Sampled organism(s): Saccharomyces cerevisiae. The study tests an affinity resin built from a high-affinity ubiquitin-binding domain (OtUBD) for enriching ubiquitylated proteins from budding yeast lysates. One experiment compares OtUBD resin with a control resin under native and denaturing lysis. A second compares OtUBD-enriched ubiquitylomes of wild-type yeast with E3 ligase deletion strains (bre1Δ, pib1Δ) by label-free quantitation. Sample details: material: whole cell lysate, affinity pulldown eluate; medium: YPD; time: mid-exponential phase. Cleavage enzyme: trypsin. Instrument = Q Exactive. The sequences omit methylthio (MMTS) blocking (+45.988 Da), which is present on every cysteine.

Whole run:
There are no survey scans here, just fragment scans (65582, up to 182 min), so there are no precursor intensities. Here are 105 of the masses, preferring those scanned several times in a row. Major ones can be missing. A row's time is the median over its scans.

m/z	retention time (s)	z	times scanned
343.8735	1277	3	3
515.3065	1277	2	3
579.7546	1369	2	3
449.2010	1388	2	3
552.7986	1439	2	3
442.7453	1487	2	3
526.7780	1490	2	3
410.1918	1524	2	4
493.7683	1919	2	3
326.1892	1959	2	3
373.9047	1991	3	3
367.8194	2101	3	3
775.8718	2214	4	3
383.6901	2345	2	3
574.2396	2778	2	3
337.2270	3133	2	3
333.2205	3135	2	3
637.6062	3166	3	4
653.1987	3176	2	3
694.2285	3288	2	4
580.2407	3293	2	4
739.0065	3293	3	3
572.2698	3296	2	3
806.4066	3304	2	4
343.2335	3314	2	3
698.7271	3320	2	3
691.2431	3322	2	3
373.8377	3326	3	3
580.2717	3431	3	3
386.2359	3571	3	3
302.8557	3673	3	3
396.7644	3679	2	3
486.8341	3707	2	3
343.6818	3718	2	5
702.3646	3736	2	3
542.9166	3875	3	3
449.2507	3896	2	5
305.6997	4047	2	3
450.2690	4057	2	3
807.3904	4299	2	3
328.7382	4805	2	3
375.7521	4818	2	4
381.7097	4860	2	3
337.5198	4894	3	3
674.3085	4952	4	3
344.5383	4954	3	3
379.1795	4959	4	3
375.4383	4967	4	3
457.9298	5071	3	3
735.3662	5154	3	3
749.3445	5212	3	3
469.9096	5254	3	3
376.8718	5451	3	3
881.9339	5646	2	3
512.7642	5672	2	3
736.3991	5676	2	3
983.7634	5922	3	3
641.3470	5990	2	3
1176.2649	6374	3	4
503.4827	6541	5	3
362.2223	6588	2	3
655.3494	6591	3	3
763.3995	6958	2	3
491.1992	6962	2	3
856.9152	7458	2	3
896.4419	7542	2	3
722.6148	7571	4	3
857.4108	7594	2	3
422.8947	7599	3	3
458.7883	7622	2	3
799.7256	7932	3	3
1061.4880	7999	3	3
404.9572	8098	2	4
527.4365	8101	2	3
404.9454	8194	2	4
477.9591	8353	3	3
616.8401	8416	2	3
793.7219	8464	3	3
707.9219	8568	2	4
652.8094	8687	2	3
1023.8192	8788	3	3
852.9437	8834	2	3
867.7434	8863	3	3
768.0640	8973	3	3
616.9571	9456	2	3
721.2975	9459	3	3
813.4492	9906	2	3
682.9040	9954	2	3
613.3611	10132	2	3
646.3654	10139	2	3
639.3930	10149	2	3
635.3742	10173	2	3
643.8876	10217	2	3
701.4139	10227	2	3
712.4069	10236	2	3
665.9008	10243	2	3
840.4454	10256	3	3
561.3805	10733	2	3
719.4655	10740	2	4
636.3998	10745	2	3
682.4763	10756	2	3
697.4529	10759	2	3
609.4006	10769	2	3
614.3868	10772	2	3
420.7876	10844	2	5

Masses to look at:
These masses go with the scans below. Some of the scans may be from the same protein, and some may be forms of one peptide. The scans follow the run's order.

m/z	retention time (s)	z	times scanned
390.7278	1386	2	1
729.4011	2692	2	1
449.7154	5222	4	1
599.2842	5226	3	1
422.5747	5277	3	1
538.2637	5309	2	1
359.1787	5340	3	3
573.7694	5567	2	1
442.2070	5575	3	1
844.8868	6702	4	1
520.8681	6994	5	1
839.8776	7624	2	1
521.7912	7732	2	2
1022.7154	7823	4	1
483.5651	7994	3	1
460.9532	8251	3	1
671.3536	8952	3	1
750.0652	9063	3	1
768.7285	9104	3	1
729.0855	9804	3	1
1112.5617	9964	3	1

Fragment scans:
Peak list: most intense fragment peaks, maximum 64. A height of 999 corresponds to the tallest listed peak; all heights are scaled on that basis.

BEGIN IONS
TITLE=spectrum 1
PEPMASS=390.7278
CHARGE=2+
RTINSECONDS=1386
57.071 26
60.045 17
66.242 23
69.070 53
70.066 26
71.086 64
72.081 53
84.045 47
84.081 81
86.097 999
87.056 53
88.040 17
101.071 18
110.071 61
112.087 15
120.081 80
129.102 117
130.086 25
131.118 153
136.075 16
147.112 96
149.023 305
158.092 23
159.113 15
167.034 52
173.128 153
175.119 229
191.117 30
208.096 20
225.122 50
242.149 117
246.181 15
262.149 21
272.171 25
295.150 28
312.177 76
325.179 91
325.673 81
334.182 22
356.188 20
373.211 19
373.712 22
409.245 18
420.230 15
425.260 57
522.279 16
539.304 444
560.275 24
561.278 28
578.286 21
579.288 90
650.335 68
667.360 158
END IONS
Labelled peaks: none
Peptide candidates: unassigned

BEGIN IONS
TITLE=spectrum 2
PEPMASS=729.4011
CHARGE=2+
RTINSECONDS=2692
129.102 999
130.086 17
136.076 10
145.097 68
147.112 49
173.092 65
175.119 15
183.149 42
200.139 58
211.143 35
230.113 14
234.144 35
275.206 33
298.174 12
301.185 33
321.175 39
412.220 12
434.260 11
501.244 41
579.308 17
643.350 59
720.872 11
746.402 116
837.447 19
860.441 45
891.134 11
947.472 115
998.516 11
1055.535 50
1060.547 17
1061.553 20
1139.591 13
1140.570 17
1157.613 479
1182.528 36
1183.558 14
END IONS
Labelled peaks:
- 147.112: y1 +K
- 234.144: y2 +S
- 321.175: y3 +S
- 434.260: y4 +L
- 746.402: y7 +PTN
- 860.441: y8 +N
- 947.472: y9 +S
- 1060.547: y10 +I
- 1157.613: y11 +P
- 579.308: y11²⁺
- 643.350: y12²⁺ +K
- 173.092: b2 +TA
- 301.185: b3 +K
- 129.102: y1-H2O
- 130.086: y1-NH3
- 1139.591: y11-H2O
- 1140.570: y11-NH3
- 145.097: a2
- 720.872: prec-NH3²⁺
- 183.149: int(PI-CO)
- 200.139: int(AK)
- 211.143: int(PI)
- 298.174: int(PIS)
- 412.220: int(PISN)
- 1061.553: y10 M+1
Peptide candidates:
  TAKPISNPTNLSSK, probability 0.99
Source protein: SAGA complex/transcription factor TFIID complex subunit TAF5 (TAF5, P38129)

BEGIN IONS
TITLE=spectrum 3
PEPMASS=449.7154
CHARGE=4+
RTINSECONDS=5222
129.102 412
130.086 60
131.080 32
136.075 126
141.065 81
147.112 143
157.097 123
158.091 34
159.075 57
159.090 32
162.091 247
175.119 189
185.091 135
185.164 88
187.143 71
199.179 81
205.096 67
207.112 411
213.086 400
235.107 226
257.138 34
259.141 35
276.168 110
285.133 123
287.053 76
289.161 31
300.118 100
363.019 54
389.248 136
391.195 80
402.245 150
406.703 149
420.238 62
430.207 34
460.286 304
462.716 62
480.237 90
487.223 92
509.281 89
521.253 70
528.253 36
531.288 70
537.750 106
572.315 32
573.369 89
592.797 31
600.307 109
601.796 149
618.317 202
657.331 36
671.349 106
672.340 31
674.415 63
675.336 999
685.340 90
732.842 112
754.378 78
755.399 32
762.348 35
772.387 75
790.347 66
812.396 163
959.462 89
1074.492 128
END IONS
Labelled peaks:
- 175.119: y1 +R
- 289.161: y2 +N
- 402.245: y3 +I
- 531.288: y4 +E
- 618.317: y5 +S
- 675.336: y6 +G
- 812.396: y7 +H
- 406.703: y7²⁺
- 959.462: y8 +F
- 480.237: y8²⁺
- 1074.492: y9 +D
- 537.750: y9²⁺
- 601.796: y10²⁺ +K
- 732.842: y12²⁺ +DF
- 521.253: y13³⁺ +P
- 235.107: b2 +FS
- 158.091: y1-NH3
- 257.138: y4-H2O²⁺
- 600.307: y5-H2O
- 657.331: y6-H2O
- 592.797: y10-H2O²⁺
- 207.112: a2
- 157.097: int(SP-CO)
- 185.091: int(SP)
- 213.086: int(PD)
- 276.168: int(FK)
- 285.133: int(FH)
- 300.118: int(SPD)
- 391.195: int(DFK)
- 528.253: int(KDFH)
Peptide candidates:
  FSPDFKDFHGSEINR, probability 0.99
Source protein: SAGA complex/transcription factor TFIID complex subunit TAF5 (TAF5, P38129)

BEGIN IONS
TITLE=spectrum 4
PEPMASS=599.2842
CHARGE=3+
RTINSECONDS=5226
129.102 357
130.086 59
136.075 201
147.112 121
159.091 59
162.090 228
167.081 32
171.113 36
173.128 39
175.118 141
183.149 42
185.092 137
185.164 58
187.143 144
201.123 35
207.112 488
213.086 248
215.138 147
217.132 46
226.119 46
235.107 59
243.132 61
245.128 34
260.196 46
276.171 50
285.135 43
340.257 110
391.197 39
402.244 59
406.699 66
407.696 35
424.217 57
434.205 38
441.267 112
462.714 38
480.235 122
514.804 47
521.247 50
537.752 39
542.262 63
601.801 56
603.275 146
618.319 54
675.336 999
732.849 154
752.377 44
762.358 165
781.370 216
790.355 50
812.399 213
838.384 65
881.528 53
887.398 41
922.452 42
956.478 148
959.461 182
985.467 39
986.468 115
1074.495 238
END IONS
Same neutral mass as scan 3, at another charge and at about the same time. The peaks in common include that scan's y7²⁺, y8, y8²⁺, y9, y9²⁺, y10²⁺, y12²⁺ and y13³⁺.
Labelled peaks:
- 175.118: y1 +R
- 402.244: y3 +IN
- 618.319: y5 +SE
- 675.336: y6 +G
- 812.399: y7 +H
- 406.699: y7²⁺
- 959.461: y8 +F
- 480.235: y8²⁺
- 1074.495: y9 +D
- 537.752: y9²⁺
- 601.801: y10²⁺ +K
- 732.849: y12²⁺ +DF
- 781.370: y13²⁺ +P
- 521.247: y13³⁺
- 235.107: b2 +FS
- 207.112: a2
- 167.081: int(SP-H2O)
- 185.092: int(SP)
- 213.086: int(PD)
- 215.138: int(EI-CO)
- 243.132: int(EI)
- 276.171: int(FK)
- 285.135: int(FH)
- 391.197: int(DFK)
- 603.275: int(PDFKD)
Peptide candidates:
  FSPDFKDFHGSEINR, probability 0.99
Source protein: SAGA complex/transcription factor TFIID complex subunit TAF5 (TAF5, P38129)

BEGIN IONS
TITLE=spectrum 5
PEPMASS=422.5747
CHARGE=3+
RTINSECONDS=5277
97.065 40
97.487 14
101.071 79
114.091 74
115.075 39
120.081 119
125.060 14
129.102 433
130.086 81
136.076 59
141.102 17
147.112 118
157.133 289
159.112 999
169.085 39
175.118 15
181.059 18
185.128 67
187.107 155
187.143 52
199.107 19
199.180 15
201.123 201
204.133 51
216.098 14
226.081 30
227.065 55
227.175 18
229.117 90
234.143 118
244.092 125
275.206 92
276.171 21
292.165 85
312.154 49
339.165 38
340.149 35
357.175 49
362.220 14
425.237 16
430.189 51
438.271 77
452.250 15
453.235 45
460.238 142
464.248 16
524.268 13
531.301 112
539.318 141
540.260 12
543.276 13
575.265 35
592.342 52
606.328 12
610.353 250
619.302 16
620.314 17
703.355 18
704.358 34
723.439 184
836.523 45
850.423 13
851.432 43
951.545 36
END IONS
Labelled peaks:
- 147.112: y1 +K
- 275.206: y2 +K
- 438.271: y3 +Y
- 539.318: y4 +T
- 610.353: y5 +A
- 723.439: y6 +L
- 362.220: y6²⁺
- 836.523: y7 +I
- 951.545: y8 +D
- 187.107: b2 +SV
- 430.189: b4 +QD
- 543.276: b5 +I
- 129.102: y1-H2O
- 130.086: y1-NH3
- 592.342: y5-H2O
- 531.301: y9-H2O²⁺
- 159.112: a2
- 157.133: int(LA-CO)
- 185.128: int(LA)
- 199.180: int(IL-CO)
- 201.123: int(DI-CO)
- 216.098: int(QD-CO)
- 227.175: int(IL)
- 229.117: int(DI)
- 244.092: int(QD)
- 292.165: int(YK)
- 357.175: int(QDI)
- 464.248: int(ATYK)
- 101.071: imm Q
- 136.076: imm Y
Peptide candidates:
  SVQDILATYKK, probability 0.99
Source protein: Protein transport protein SEC24 (SEC24, P40482)

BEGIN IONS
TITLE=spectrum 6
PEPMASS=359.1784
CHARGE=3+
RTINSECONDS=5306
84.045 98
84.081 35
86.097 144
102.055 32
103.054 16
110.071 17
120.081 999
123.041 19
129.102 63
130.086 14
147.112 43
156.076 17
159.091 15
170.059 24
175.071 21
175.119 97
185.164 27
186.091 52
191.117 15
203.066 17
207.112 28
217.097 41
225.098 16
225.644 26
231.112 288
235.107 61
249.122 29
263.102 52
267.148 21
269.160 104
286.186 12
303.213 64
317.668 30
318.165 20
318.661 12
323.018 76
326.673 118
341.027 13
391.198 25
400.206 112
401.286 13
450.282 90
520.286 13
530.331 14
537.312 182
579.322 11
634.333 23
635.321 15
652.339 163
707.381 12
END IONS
Labelled peaks:
- 175.119: y1 +R
- 303.213: y2 +K
- 450.282: y3 +F
- 225.644: y3²⁺
- 537.312: y4 +S
- 269.160: y4²⁺
- 652.339: y5 +D
- 326.673: y5²⁺
- 400.206: y6²⁺ +F
- 286.186: y2-NH3
- 520.286: y4-NH3
- 634.333: y5-H2O
- 317.668: y5-H2O²⁺
- 391.198: y6-H2O²⁺
- 102.055: a1
- 249.122: a2
- 175.071: int(DS-CO)
- 203.066: int(DS)
- 207.112: int(SF-CO)
- 217.097: int(SF-H2O)
- 235.107: int(SF)
- 263.102: int(FD)
- 84.045: imm E-H2O
- 84.081: imm K-NH3
- 120.081: imm F
Peptide candidates:
  EFFDSFKR, probability 0.99
Source protein: Valine/tyrosine/tryptophan amino-acid permease 1 (TAT1, P38085)

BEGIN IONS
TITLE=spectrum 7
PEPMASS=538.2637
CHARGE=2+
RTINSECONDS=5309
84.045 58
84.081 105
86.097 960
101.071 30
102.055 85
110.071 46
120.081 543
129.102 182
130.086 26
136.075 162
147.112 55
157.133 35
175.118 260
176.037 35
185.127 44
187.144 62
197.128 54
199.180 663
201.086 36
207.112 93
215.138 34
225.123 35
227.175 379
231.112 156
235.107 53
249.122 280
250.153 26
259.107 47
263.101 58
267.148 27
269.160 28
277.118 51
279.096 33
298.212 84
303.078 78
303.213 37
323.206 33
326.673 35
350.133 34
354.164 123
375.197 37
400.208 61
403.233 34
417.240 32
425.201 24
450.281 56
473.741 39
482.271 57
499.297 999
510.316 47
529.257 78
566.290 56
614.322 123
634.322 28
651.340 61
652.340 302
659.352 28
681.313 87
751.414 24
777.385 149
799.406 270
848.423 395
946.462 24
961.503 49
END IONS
Same neutral mass as scan 6, in a different charge state and at about the same time. Shared peaks include that scan's y1, y2, y3, y4²⁺, y5, y5²⁺ and y6²⁺.
Labelled peaks:
- 175.118: y1 +R
- 303.213: y2 +K
- 450.281: y3 +F
- 269.160: y4²⁺ +S
- 652.340: y5 +D
- 326.673: y5²⁺
- 799.406: y6 +F
- 400.208: y6²⁺
- 473.741: y7²⁺ +F
- 277.118: b2 +EF
- 259.107: b2-H2O
- 102.055: a1
- 249.122: a2
- 529.257: prec-H2O²⁺
- 350.133: int(FDS)
- 84.045: imm E-H2O
- 84.081: imm K-NH3
- 120.081: imm F
Peptide candidates:
  EFFDSFKR, probability 0.99
Source protein: Valine/tyrosine/tryptophan amino-acid permease 1 (TAT1, P38085)
Apparently also in the isolation window: LLAYDPINR, charge 2, m/z 537.80; its peaks: b2 227.175, b3 298.212, y4 499.297, y5 614.322, y6 777.385, y7 848.423, y8 961.503

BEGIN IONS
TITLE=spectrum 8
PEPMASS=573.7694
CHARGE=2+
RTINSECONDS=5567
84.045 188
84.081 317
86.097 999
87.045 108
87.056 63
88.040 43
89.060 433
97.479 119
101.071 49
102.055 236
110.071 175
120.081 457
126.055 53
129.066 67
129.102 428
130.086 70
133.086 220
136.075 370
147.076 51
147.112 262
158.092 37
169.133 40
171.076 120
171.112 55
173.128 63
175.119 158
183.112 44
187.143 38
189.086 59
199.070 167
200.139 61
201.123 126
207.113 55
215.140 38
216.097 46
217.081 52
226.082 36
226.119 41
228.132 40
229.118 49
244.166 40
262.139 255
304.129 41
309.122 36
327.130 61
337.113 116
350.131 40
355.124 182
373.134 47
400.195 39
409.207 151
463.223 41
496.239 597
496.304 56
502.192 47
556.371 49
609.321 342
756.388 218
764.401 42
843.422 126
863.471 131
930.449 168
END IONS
Labelled peaks:
- 147.112: y1 +K
- 262.139: y2 +D
- 409.207: y3 +F
- 496.239: y4 +S
- 609.321: y5 +I
- 756.388: y6 +F
- 843.422: y7 +S
- 930.449: y8 +S
- 217.081: b2 +ES
- 129.102: y1-H2O
- 130.086: y1-NH3
- 199.070: b2-H2O
- 373.134: b4-H2O
- 102.055: a1
- 189.086: a2
- 173.128: int(IS-CO)
- 183.112: int(IS-H2O)
- 201.123: int(IS)
- 350.131: int(SFD)
- 84.045: imm E-H2O
- 84.081: imm K-NH3
- 86.097: imm L/I
- 88.040: imm D
- 120.081: imm F
Peptide candidates:
  ESSSFISFDK, probability 0.99
Source protein: V0 assembly protein 1 (VOA1, P53262)

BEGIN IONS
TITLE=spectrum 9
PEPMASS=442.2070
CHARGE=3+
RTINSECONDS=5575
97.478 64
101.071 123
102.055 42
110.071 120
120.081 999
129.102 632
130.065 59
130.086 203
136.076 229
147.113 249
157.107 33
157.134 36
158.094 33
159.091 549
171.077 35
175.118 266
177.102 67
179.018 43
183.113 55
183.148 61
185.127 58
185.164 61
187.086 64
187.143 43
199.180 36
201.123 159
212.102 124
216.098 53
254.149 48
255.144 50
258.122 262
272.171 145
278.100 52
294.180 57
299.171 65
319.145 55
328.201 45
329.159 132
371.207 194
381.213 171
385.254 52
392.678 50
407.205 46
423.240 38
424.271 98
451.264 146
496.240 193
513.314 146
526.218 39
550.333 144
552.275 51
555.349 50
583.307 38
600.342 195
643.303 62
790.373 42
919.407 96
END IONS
Labelled peaks:
- 147.113: y1 +K
- 294.180: y2 +F
- 381.213: y3 +S
- 496.240: y4 +D
- 643.303: y5 +F
- 790.373: y6 +F
- 919.407: y7 +E
- 278.100: b2 +KC
- 129.102: y1-H2O
- 130.086: y1-NH3
- 102.055: imm E
- 120.081: imm F
Peptide candidates:
  KCKEFFDSFK, probability 0.99
Source protein: Valine/tyrosine/tryptophan amino-acid permease 1 (TAT1, P38085)

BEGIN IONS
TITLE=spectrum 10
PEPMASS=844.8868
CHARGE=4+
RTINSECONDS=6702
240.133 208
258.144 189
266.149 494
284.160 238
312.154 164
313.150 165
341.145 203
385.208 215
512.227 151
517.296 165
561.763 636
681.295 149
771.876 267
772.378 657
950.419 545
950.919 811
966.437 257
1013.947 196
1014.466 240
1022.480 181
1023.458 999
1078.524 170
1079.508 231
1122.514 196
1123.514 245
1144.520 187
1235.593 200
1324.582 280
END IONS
Labelled peaks:
- 517.296: y4
- 966.437: y8
- 1023.458: y9 +G
- 512.227: y9²⁺
- 1122.514: y10 +V
- 561.763: y10²⁺
- 1324.582: y12 +SD
- 950.419: y17²⁺
- 1014.466: y18²⁺ +K
- 258.144: y2-H2O
- 266.149: int(PSV-H2O)
- 284.160: int(PSV)
- 312.154: int(PDV)
- 385.208: int(PSVT)
- 950.919: y17²⁺ M+1
- 1123.514: y10 M+1
Peptide candidates:
  IDPSVTM(+15.99)MTVEEKPDVTYSDVGGCKDQIEK, probability 0.30
  IDPSVTMM(+15.99)TVEEKPDVTYSDVGGCKDQIEK, probability 0.30
  anything else, probability 0.40
Source protein: 26S proteasome regulatory subunit 7 homolog (RPT1, P33299), if the peptide is right

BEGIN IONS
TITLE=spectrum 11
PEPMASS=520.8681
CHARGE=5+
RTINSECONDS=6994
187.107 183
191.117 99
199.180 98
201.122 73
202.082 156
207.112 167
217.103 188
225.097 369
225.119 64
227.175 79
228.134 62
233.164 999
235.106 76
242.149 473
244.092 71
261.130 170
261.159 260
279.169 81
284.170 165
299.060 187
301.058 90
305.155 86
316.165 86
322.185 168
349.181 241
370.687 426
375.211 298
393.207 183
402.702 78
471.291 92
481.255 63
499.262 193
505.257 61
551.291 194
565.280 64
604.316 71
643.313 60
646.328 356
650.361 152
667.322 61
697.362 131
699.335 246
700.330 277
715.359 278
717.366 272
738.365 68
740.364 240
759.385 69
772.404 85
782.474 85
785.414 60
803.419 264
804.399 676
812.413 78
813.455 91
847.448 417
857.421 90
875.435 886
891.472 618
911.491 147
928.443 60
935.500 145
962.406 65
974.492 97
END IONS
Labelled peaks:
- 284.170: y2 +HK
- 499.262: y4 +QS
- 646.328: y5 +F
- 717.366: y6 +A
- 804.399: y7 +S
- 402.702: y7²⁺
- 875.435: y8 +A
- 261.159: b2 +LF
- 481.255: y4-H2O
- 857.421: y8-H2O
- 233.164: a2
Peptide candidates:
  LFSVNSIDHIKENEVASAFQSHK, probability 0.90
Source protein: SAGA complex/transcription factor TFIID complex subunit TAF5 (TAF5, P38129)

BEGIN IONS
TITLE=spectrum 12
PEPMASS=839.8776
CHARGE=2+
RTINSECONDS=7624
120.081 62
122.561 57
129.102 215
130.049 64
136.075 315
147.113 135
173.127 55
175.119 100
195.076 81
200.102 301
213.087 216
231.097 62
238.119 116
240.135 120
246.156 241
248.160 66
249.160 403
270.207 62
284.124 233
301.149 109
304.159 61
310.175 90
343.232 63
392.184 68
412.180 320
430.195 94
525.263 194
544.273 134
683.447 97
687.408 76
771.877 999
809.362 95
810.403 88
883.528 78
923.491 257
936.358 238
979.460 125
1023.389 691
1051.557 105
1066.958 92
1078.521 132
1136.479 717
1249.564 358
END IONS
Labelled peaks:
- 147.113: y1 +K
- 310.175: y2 +Y
- 544.273: y4 +SF
- 936.358: y7 +CQD
- 1023.389: y8 +S
- 1136.479: y9 +L
- 1249.564: y10 +L
- 231.097: b2 +ET
- 430.195: b4 +AQ
- 129.102: y1-H2O
- 213.087: b2-H2O
- 284.124: b3-H2O
- 412.180: b4-H2O
- 525.263: b5-H2O
- 200.102: int(AQ)
- 301.149: int(TAQ)
- 120.081: imm F
- 136.075: imm Y
Peptide candidates:
  ETAQLLSCQDSFYK, probability 0.99
Source protein: Protein transport protein SEC24 (SEC24, P40482)

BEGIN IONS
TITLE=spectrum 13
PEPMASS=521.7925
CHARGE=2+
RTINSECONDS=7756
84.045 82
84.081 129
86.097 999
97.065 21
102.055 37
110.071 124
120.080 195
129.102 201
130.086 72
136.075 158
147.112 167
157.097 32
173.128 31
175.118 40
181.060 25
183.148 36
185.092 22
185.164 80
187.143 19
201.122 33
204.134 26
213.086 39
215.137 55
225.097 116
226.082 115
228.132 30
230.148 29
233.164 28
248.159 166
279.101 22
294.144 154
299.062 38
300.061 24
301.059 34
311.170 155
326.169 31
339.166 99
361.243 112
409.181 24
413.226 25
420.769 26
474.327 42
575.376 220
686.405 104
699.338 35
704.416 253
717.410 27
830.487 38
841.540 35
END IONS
Labelled peaks:
- 147.112: y1 +K
- 248.159: y2 +T
- 361.243: y3 +L
- 474.327: y4 +L
- 575.376: y5 +T
- 704.416: y6 +E
- 226.082: b2 +(-17.03)-QN
- 339.166: b3 +I
- 129.102: y1-H2O
- 130.086: y1-NH3
- 230.148: y2-H2O
- 686.405: y6-H2O
- 84.045: a1
- 311.170: a3
- 187.143: int(TL-CO)
- 215.137: int(TL)
- 228.132: int(NI)
- 84.081: imm K-NH3
- 86.097: imm L/I
- 102.055: imm E
Peptide candidates:
  (-17.03)-QNIETLLTK, probability 0.99
Source protein: Protein transport protein SEC24 (SEC24, P40482)

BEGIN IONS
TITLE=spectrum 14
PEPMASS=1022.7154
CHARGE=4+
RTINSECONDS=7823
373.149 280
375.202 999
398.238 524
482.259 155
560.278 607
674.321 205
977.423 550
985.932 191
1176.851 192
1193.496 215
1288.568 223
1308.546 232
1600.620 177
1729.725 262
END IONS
Labelled peaks:
- 560.278: y5
- 674.321: y6 +N
- 977.423: y9 +SSE
- 1193.496: y11 +SE
- 1308.546: y12 +N(+0.98)
- 1600.620: y14 +YE
- 985.932: y17²⁺ +LKE
- 375.202: b3 +NIF
- 1176.851: b31³⁺
Peptide candidates:
  NIFVSPSLTEIDKVDDNDDLKEYEN(+0.98)SESSENPNSSR, probability 0.55
  anything else, probability 0.45
Source protein: Valine/tyrosine/tryptophan amino-acid permease 1 (TAT1, P38085), if the peptide is right

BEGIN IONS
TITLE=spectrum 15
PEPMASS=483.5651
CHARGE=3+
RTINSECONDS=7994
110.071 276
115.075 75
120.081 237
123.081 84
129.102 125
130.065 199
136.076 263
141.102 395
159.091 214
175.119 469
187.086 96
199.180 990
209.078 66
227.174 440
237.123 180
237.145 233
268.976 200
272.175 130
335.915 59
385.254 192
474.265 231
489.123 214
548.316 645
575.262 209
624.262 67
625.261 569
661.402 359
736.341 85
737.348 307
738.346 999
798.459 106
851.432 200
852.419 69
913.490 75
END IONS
Labelled peaks:
- 175.119: y1 +R
- 385.254: y3 +PL
- 548.316: y4 +Y
- 661.402: y5 +I
- 798.459: y6 +H
- 913.490: y7 +D
- 575.262: y9²⁺ +SC
- 272.175: a2
- 489.123: int(SCDH)
- 110.071: imm H
- 136.076: imm Y
- 159.091: imm W
Peptide candidates:
  LWSCDHIYPLR, probability 0.99
Source protein: SAGA complex/transcription factor TFIID complex subunit TAF5 (TAF5, P38129)

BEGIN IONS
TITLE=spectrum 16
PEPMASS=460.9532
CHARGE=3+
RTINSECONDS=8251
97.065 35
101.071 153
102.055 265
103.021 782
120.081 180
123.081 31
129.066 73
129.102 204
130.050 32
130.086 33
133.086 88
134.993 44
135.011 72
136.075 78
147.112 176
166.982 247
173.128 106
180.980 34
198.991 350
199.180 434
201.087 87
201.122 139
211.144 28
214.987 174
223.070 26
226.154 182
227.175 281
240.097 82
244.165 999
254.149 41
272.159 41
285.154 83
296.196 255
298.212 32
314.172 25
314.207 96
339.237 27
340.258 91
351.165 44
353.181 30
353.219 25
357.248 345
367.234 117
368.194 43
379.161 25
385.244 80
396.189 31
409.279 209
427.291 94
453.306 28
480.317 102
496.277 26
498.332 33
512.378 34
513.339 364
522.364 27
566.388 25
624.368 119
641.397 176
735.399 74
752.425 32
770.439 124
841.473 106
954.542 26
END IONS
Labelled peaks:
- 147.112: y1 +K
- 244.165: y2 +P
- 357.248: y3 +L
- 513.339: y5 +GV
- 641.397: y6 +Q
- 770.439: y7 +E
- 841.473: y8 +A
- 227.175: b2 +LL
- 340.258: b3 +L
- 427.291: b4 +S
- 129.102: y1-H2O
- 130.086: y1-NH3
- 226.154: y2-H2O
- 339.237: y3-H2O
- 624.368: y6-NH3
- 752.425: y7-H2O
- 409.279: b4-H2O
- 522.364: b5-H2O
- 199.180: a2
- 173.128: int(LS-CO)
- 201.087: int(AE)
- 201.122: int(LS)
- 211.144: int(LP)
- 254.149: int(SLA-H2O)
- 272.159: int(SLA)
- 285.154: int(QGV)
- 296.196: int(LLS-H2O)
- 314.172: int(LAE)
- 314.207: int(LLS)
- 367.234: int(GVLP)
- 385.244: int(LSLA)
- 101.071: imm Q
- 102.055: imm E
Peptide candidates:
  LLLSLAEQGVLPK, probability 0.99
Source protein: Valine/tyrosine/tryptophan amino-acid permease 1 (TAT1, P38085)

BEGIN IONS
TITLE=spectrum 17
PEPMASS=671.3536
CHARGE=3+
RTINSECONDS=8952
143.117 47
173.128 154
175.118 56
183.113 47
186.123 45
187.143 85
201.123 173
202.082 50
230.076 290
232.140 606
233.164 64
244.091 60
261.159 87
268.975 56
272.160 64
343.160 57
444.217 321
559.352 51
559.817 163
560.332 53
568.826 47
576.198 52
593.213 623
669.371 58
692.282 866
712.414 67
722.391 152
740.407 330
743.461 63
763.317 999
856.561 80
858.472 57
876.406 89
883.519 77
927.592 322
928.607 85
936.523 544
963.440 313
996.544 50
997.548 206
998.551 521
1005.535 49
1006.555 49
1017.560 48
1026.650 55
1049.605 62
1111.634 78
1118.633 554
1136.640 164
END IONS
Labelled peaks:
- 175.118: y1 +R
- 232.140: y2 +G
- 444.217: y4 +PD
- 593.213: y5 +C
- 692.282: y6 +V
- 763.317: y7 +A
- 876.406: y8 +I
- 963.440: y9 +S
- 261.159: b2 +LF
- 669.371: b6
- 740.407: b7 +A
- 936.523: b9 +PV
- 1049.605: b10 +I
- 1136.640: b11 +S
- 568.826: b11²⁺
- 576.198: y5-NH3
- 722.391: b7-H2O
- 1118.633: b11-H2O
- 559.817: b11-H2O²⁺
- 233.164: a2
- 712.414: a7
- 173.128: int(IS-CO)
- 183.113: int(IS-H2O)
- 201.123: int(IS)
- 272.160: int(SIA)
Peptide candidates:
  LFLGHTAPVISIAVCPDGR, probability 0.99
Source protein: SAGA complex/transcription factor TFIID complex subunit TAF5 (TAF5, P38129)

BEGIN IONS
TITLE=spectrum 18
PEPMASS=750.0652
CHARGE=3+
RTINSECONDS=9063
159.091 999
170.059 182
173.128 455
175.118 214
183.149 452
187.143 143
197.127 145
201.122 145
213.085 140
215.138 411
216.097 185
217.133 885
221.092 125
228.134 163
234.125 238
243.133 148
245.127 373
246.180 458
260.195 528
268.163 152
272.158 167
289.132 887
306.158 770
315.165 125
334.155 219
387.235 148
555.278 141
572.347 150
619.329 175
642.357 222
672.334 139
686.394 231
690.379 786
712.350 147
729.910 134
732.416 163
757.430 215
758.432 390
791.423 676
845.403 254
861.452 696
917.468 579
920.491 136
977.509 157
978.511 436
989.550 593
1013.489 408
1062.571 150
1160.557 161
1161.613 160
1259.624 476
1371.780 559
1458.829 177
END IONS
Labelled peaks:
- 260.195: y2 +LK
- 619.329: y5 +ETE
- 732.416: y6 +I
- 861.452: y7 +E
- 989.550: y8 +K
- 917.468: y15²⁺
- 268.163: b3 +LGP
- 1013.489: b9
- 1160.557: b10 +F
- 1259.624: b11 +V
Peptide candidates:
  LGPFPKDEEFVKEIETELK, probability 0.99
Source protein: SAGA complex/transcription factor TFIID complex subunit TAF5 (TAF5, P38129)

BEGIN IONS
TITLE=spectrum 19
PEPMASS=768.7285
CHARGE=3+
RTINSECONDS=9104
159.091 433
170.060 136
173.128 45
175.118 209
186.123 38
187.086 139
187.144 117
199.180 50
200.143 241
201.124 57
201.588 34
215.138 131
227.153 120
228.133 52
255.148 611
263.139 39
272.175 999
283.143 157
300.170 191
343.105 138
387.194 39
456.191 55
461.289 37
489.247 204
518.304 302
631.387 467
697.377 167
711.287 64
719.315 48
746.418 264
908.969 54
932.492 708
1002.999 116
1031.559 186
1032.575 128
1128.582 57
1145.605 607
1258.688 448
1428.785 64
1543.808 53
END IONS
Labelled peaks:
- 175.118: y1 +R
- 518.304: y5
- 631.387: y6 +I
- 746.418: y7 +D
- 932.492: y8 +W
- 1031.559: y9 +V
- 1145.605: y10 +N
- 1258.688: y11 +I
- 1428.785: y13 +GI
- 1543.808: y14 +D
- 908.969: y17²⁺ +GSE
- 1002.999: y19²⁺ +ST
- 300.170: b2 +WL
- 1128.582: y10-NH3
- 272.175: a2
- 173.128: int(LS-CO)
- 186.123: int(GK)
- 201.124: int(LS)
- 228.133: int(IN)
- 159.091: imm W
Peptide candidates:
  WLSTGSEDGIINVWDIGTGKR, probability 0.99
Source protein: SAGA complex/transcription factor TFIID complex subunit TAF5 (TAF5, P38129)

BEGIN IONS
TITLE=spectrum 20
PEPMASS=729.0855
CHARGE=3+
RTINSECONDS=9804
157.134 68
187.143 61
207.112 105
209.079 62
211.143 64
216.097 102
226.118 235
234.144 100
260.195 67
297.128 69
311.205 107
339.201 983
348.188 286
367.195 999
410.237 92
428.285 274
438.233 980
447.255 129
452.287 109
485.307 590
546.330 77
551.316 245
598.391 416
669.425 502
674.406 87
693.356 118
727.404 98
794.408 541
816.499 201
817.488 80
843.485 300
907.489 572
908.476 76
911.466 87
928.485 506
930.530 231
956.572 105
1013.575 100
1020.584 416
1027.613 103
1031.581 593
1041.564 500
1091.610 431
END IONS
Labelled peaks:
- 260.195: y2 +LK
- 428.285: y4 +PA
- 485.307: y5 +G
- 598.391: y6 +L
- 669.425: y7 +A
- 816.499: y8 +F
- 930.530: y9 +N
- 1031.581: y10 +T
- 211.143: b2 +IP
- 339.201: b3 +Q
- 452.287: b4 +I
- 727.404: b6 +FQ
- 928.485: b8 +SN
- 1041.564: b9 +L
- 1013.575: y10-H2O
- 911.466: b8-NH3
- 311.205: a3
- 216.097: int(QS)
- 226.118: int(PQ)
Peptide candidates:
  IPQIFQSNLITNFALGPALK, probability 0.99
Source protein: Protein transport protein SEC24 (SEC24, P40482)

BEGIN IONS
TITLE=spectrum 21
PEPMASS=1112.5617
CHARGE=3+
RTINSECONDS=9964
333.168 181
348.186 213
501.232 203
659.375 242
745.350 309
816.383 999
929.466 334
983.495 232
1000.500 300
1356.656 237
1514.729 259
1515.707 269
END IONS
Labelled peaks:
- 348.186: y3 +NSK
- 745.350: y6 +SFY
- 816.383: y7 +A
- 929.466: y8 +I
- 1000.500: y9 +A
- 1356.656: y12 +DQL
- 1514.729: y14 +SA
- 659.375: b6
Peptide candidates:
  IITLAM(+15.99)PTTESLAEVYASADQLAIASFYNSK via the M+1 peak, probability 0.90
Source protein: Protein transport protein SEC24 (SEC24, P40482)

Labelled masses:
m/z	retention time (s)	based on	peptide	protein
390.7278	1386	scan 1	unknown	-
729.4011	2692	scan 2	TAKPISNPTNLSSK	TAF5
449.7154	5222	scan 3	FSPDFKDFHGSEINR	TAF5
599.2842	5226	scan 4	FSPDFKDFHGSEINR	TAF5
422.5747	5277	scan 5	SVQDILATYKK	SEC24
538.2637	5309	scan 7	EFFDSFKR	TAT1
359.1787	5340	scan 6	EFFDSFKR	TAT1
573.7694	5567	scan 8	ESSSFISFDK	VOA1
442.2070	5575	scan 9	KCKEFFDSFK	TAT1
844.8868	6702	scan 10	IDPSVTM(+15.99)MTVEEKPDVTYSDVGGCKDQIEK (only a guess)	RPT1, if the peptide is right
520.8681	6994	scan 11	LFSVNSIDHIKENEVASAFQSHK	TAF5
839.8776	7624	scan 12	ETAQLLSCQDSFYK	SEC24
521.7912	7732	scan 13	(-17.03)-QNIETLLTK	SEC24
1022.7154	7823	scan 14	NIFVSPSLTEIDKVDDNDDLKEYEN(+0.98)SESSENPNSSR (uncertain)	TAT1, if the peptide is right
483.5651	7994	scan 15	LWSCDHIYPLR	TAF5
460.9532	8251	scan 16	LLLSLAEQGVLPK	TAT1
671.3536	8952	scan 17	LFLGHTAPVISIAVCPDGR	TAF5
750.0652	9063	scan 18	LGPFPKDEEFVKEIETELK	TAF5
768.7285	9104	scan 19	WLSTGSEDGIINVWDIGTGKR	TAF5
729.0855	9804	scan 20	IPQIFQSNLITNFALGPALK	SEC24
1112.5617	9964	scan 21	IITLAM(+15.99)PTTESLAEVYASADQLAIASFYNSK via the M+1 peak	SEC24

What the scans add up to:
- Scans 2, 3, 4, 11, 15, 17, 18 and 19: 7 peptides of SAGA complex/transcription factor TFIID complex subunit TAF5 (TAF5, P38129). These scans cover residues 117-130, 204-241, 319-337, 593-603 and 646-685 of its 798 residues.
- Scans 5, 12, 13, 20 and 21: 5 peptides of Protein transport protein SEC24 (SEC24, P40482). These scans cover residues 401-429, 471-484, 628-658 and 678-688 of its 926 residues.
- Scans 6, 7, 9 and 16: 3 peptides of Valine/tyrosine/tryptophan amino-acid permease 1 (TAT1, P38085). These scans cover residues 62-72 and 399-411 of its 619 residues. Scan 14 may belong here too.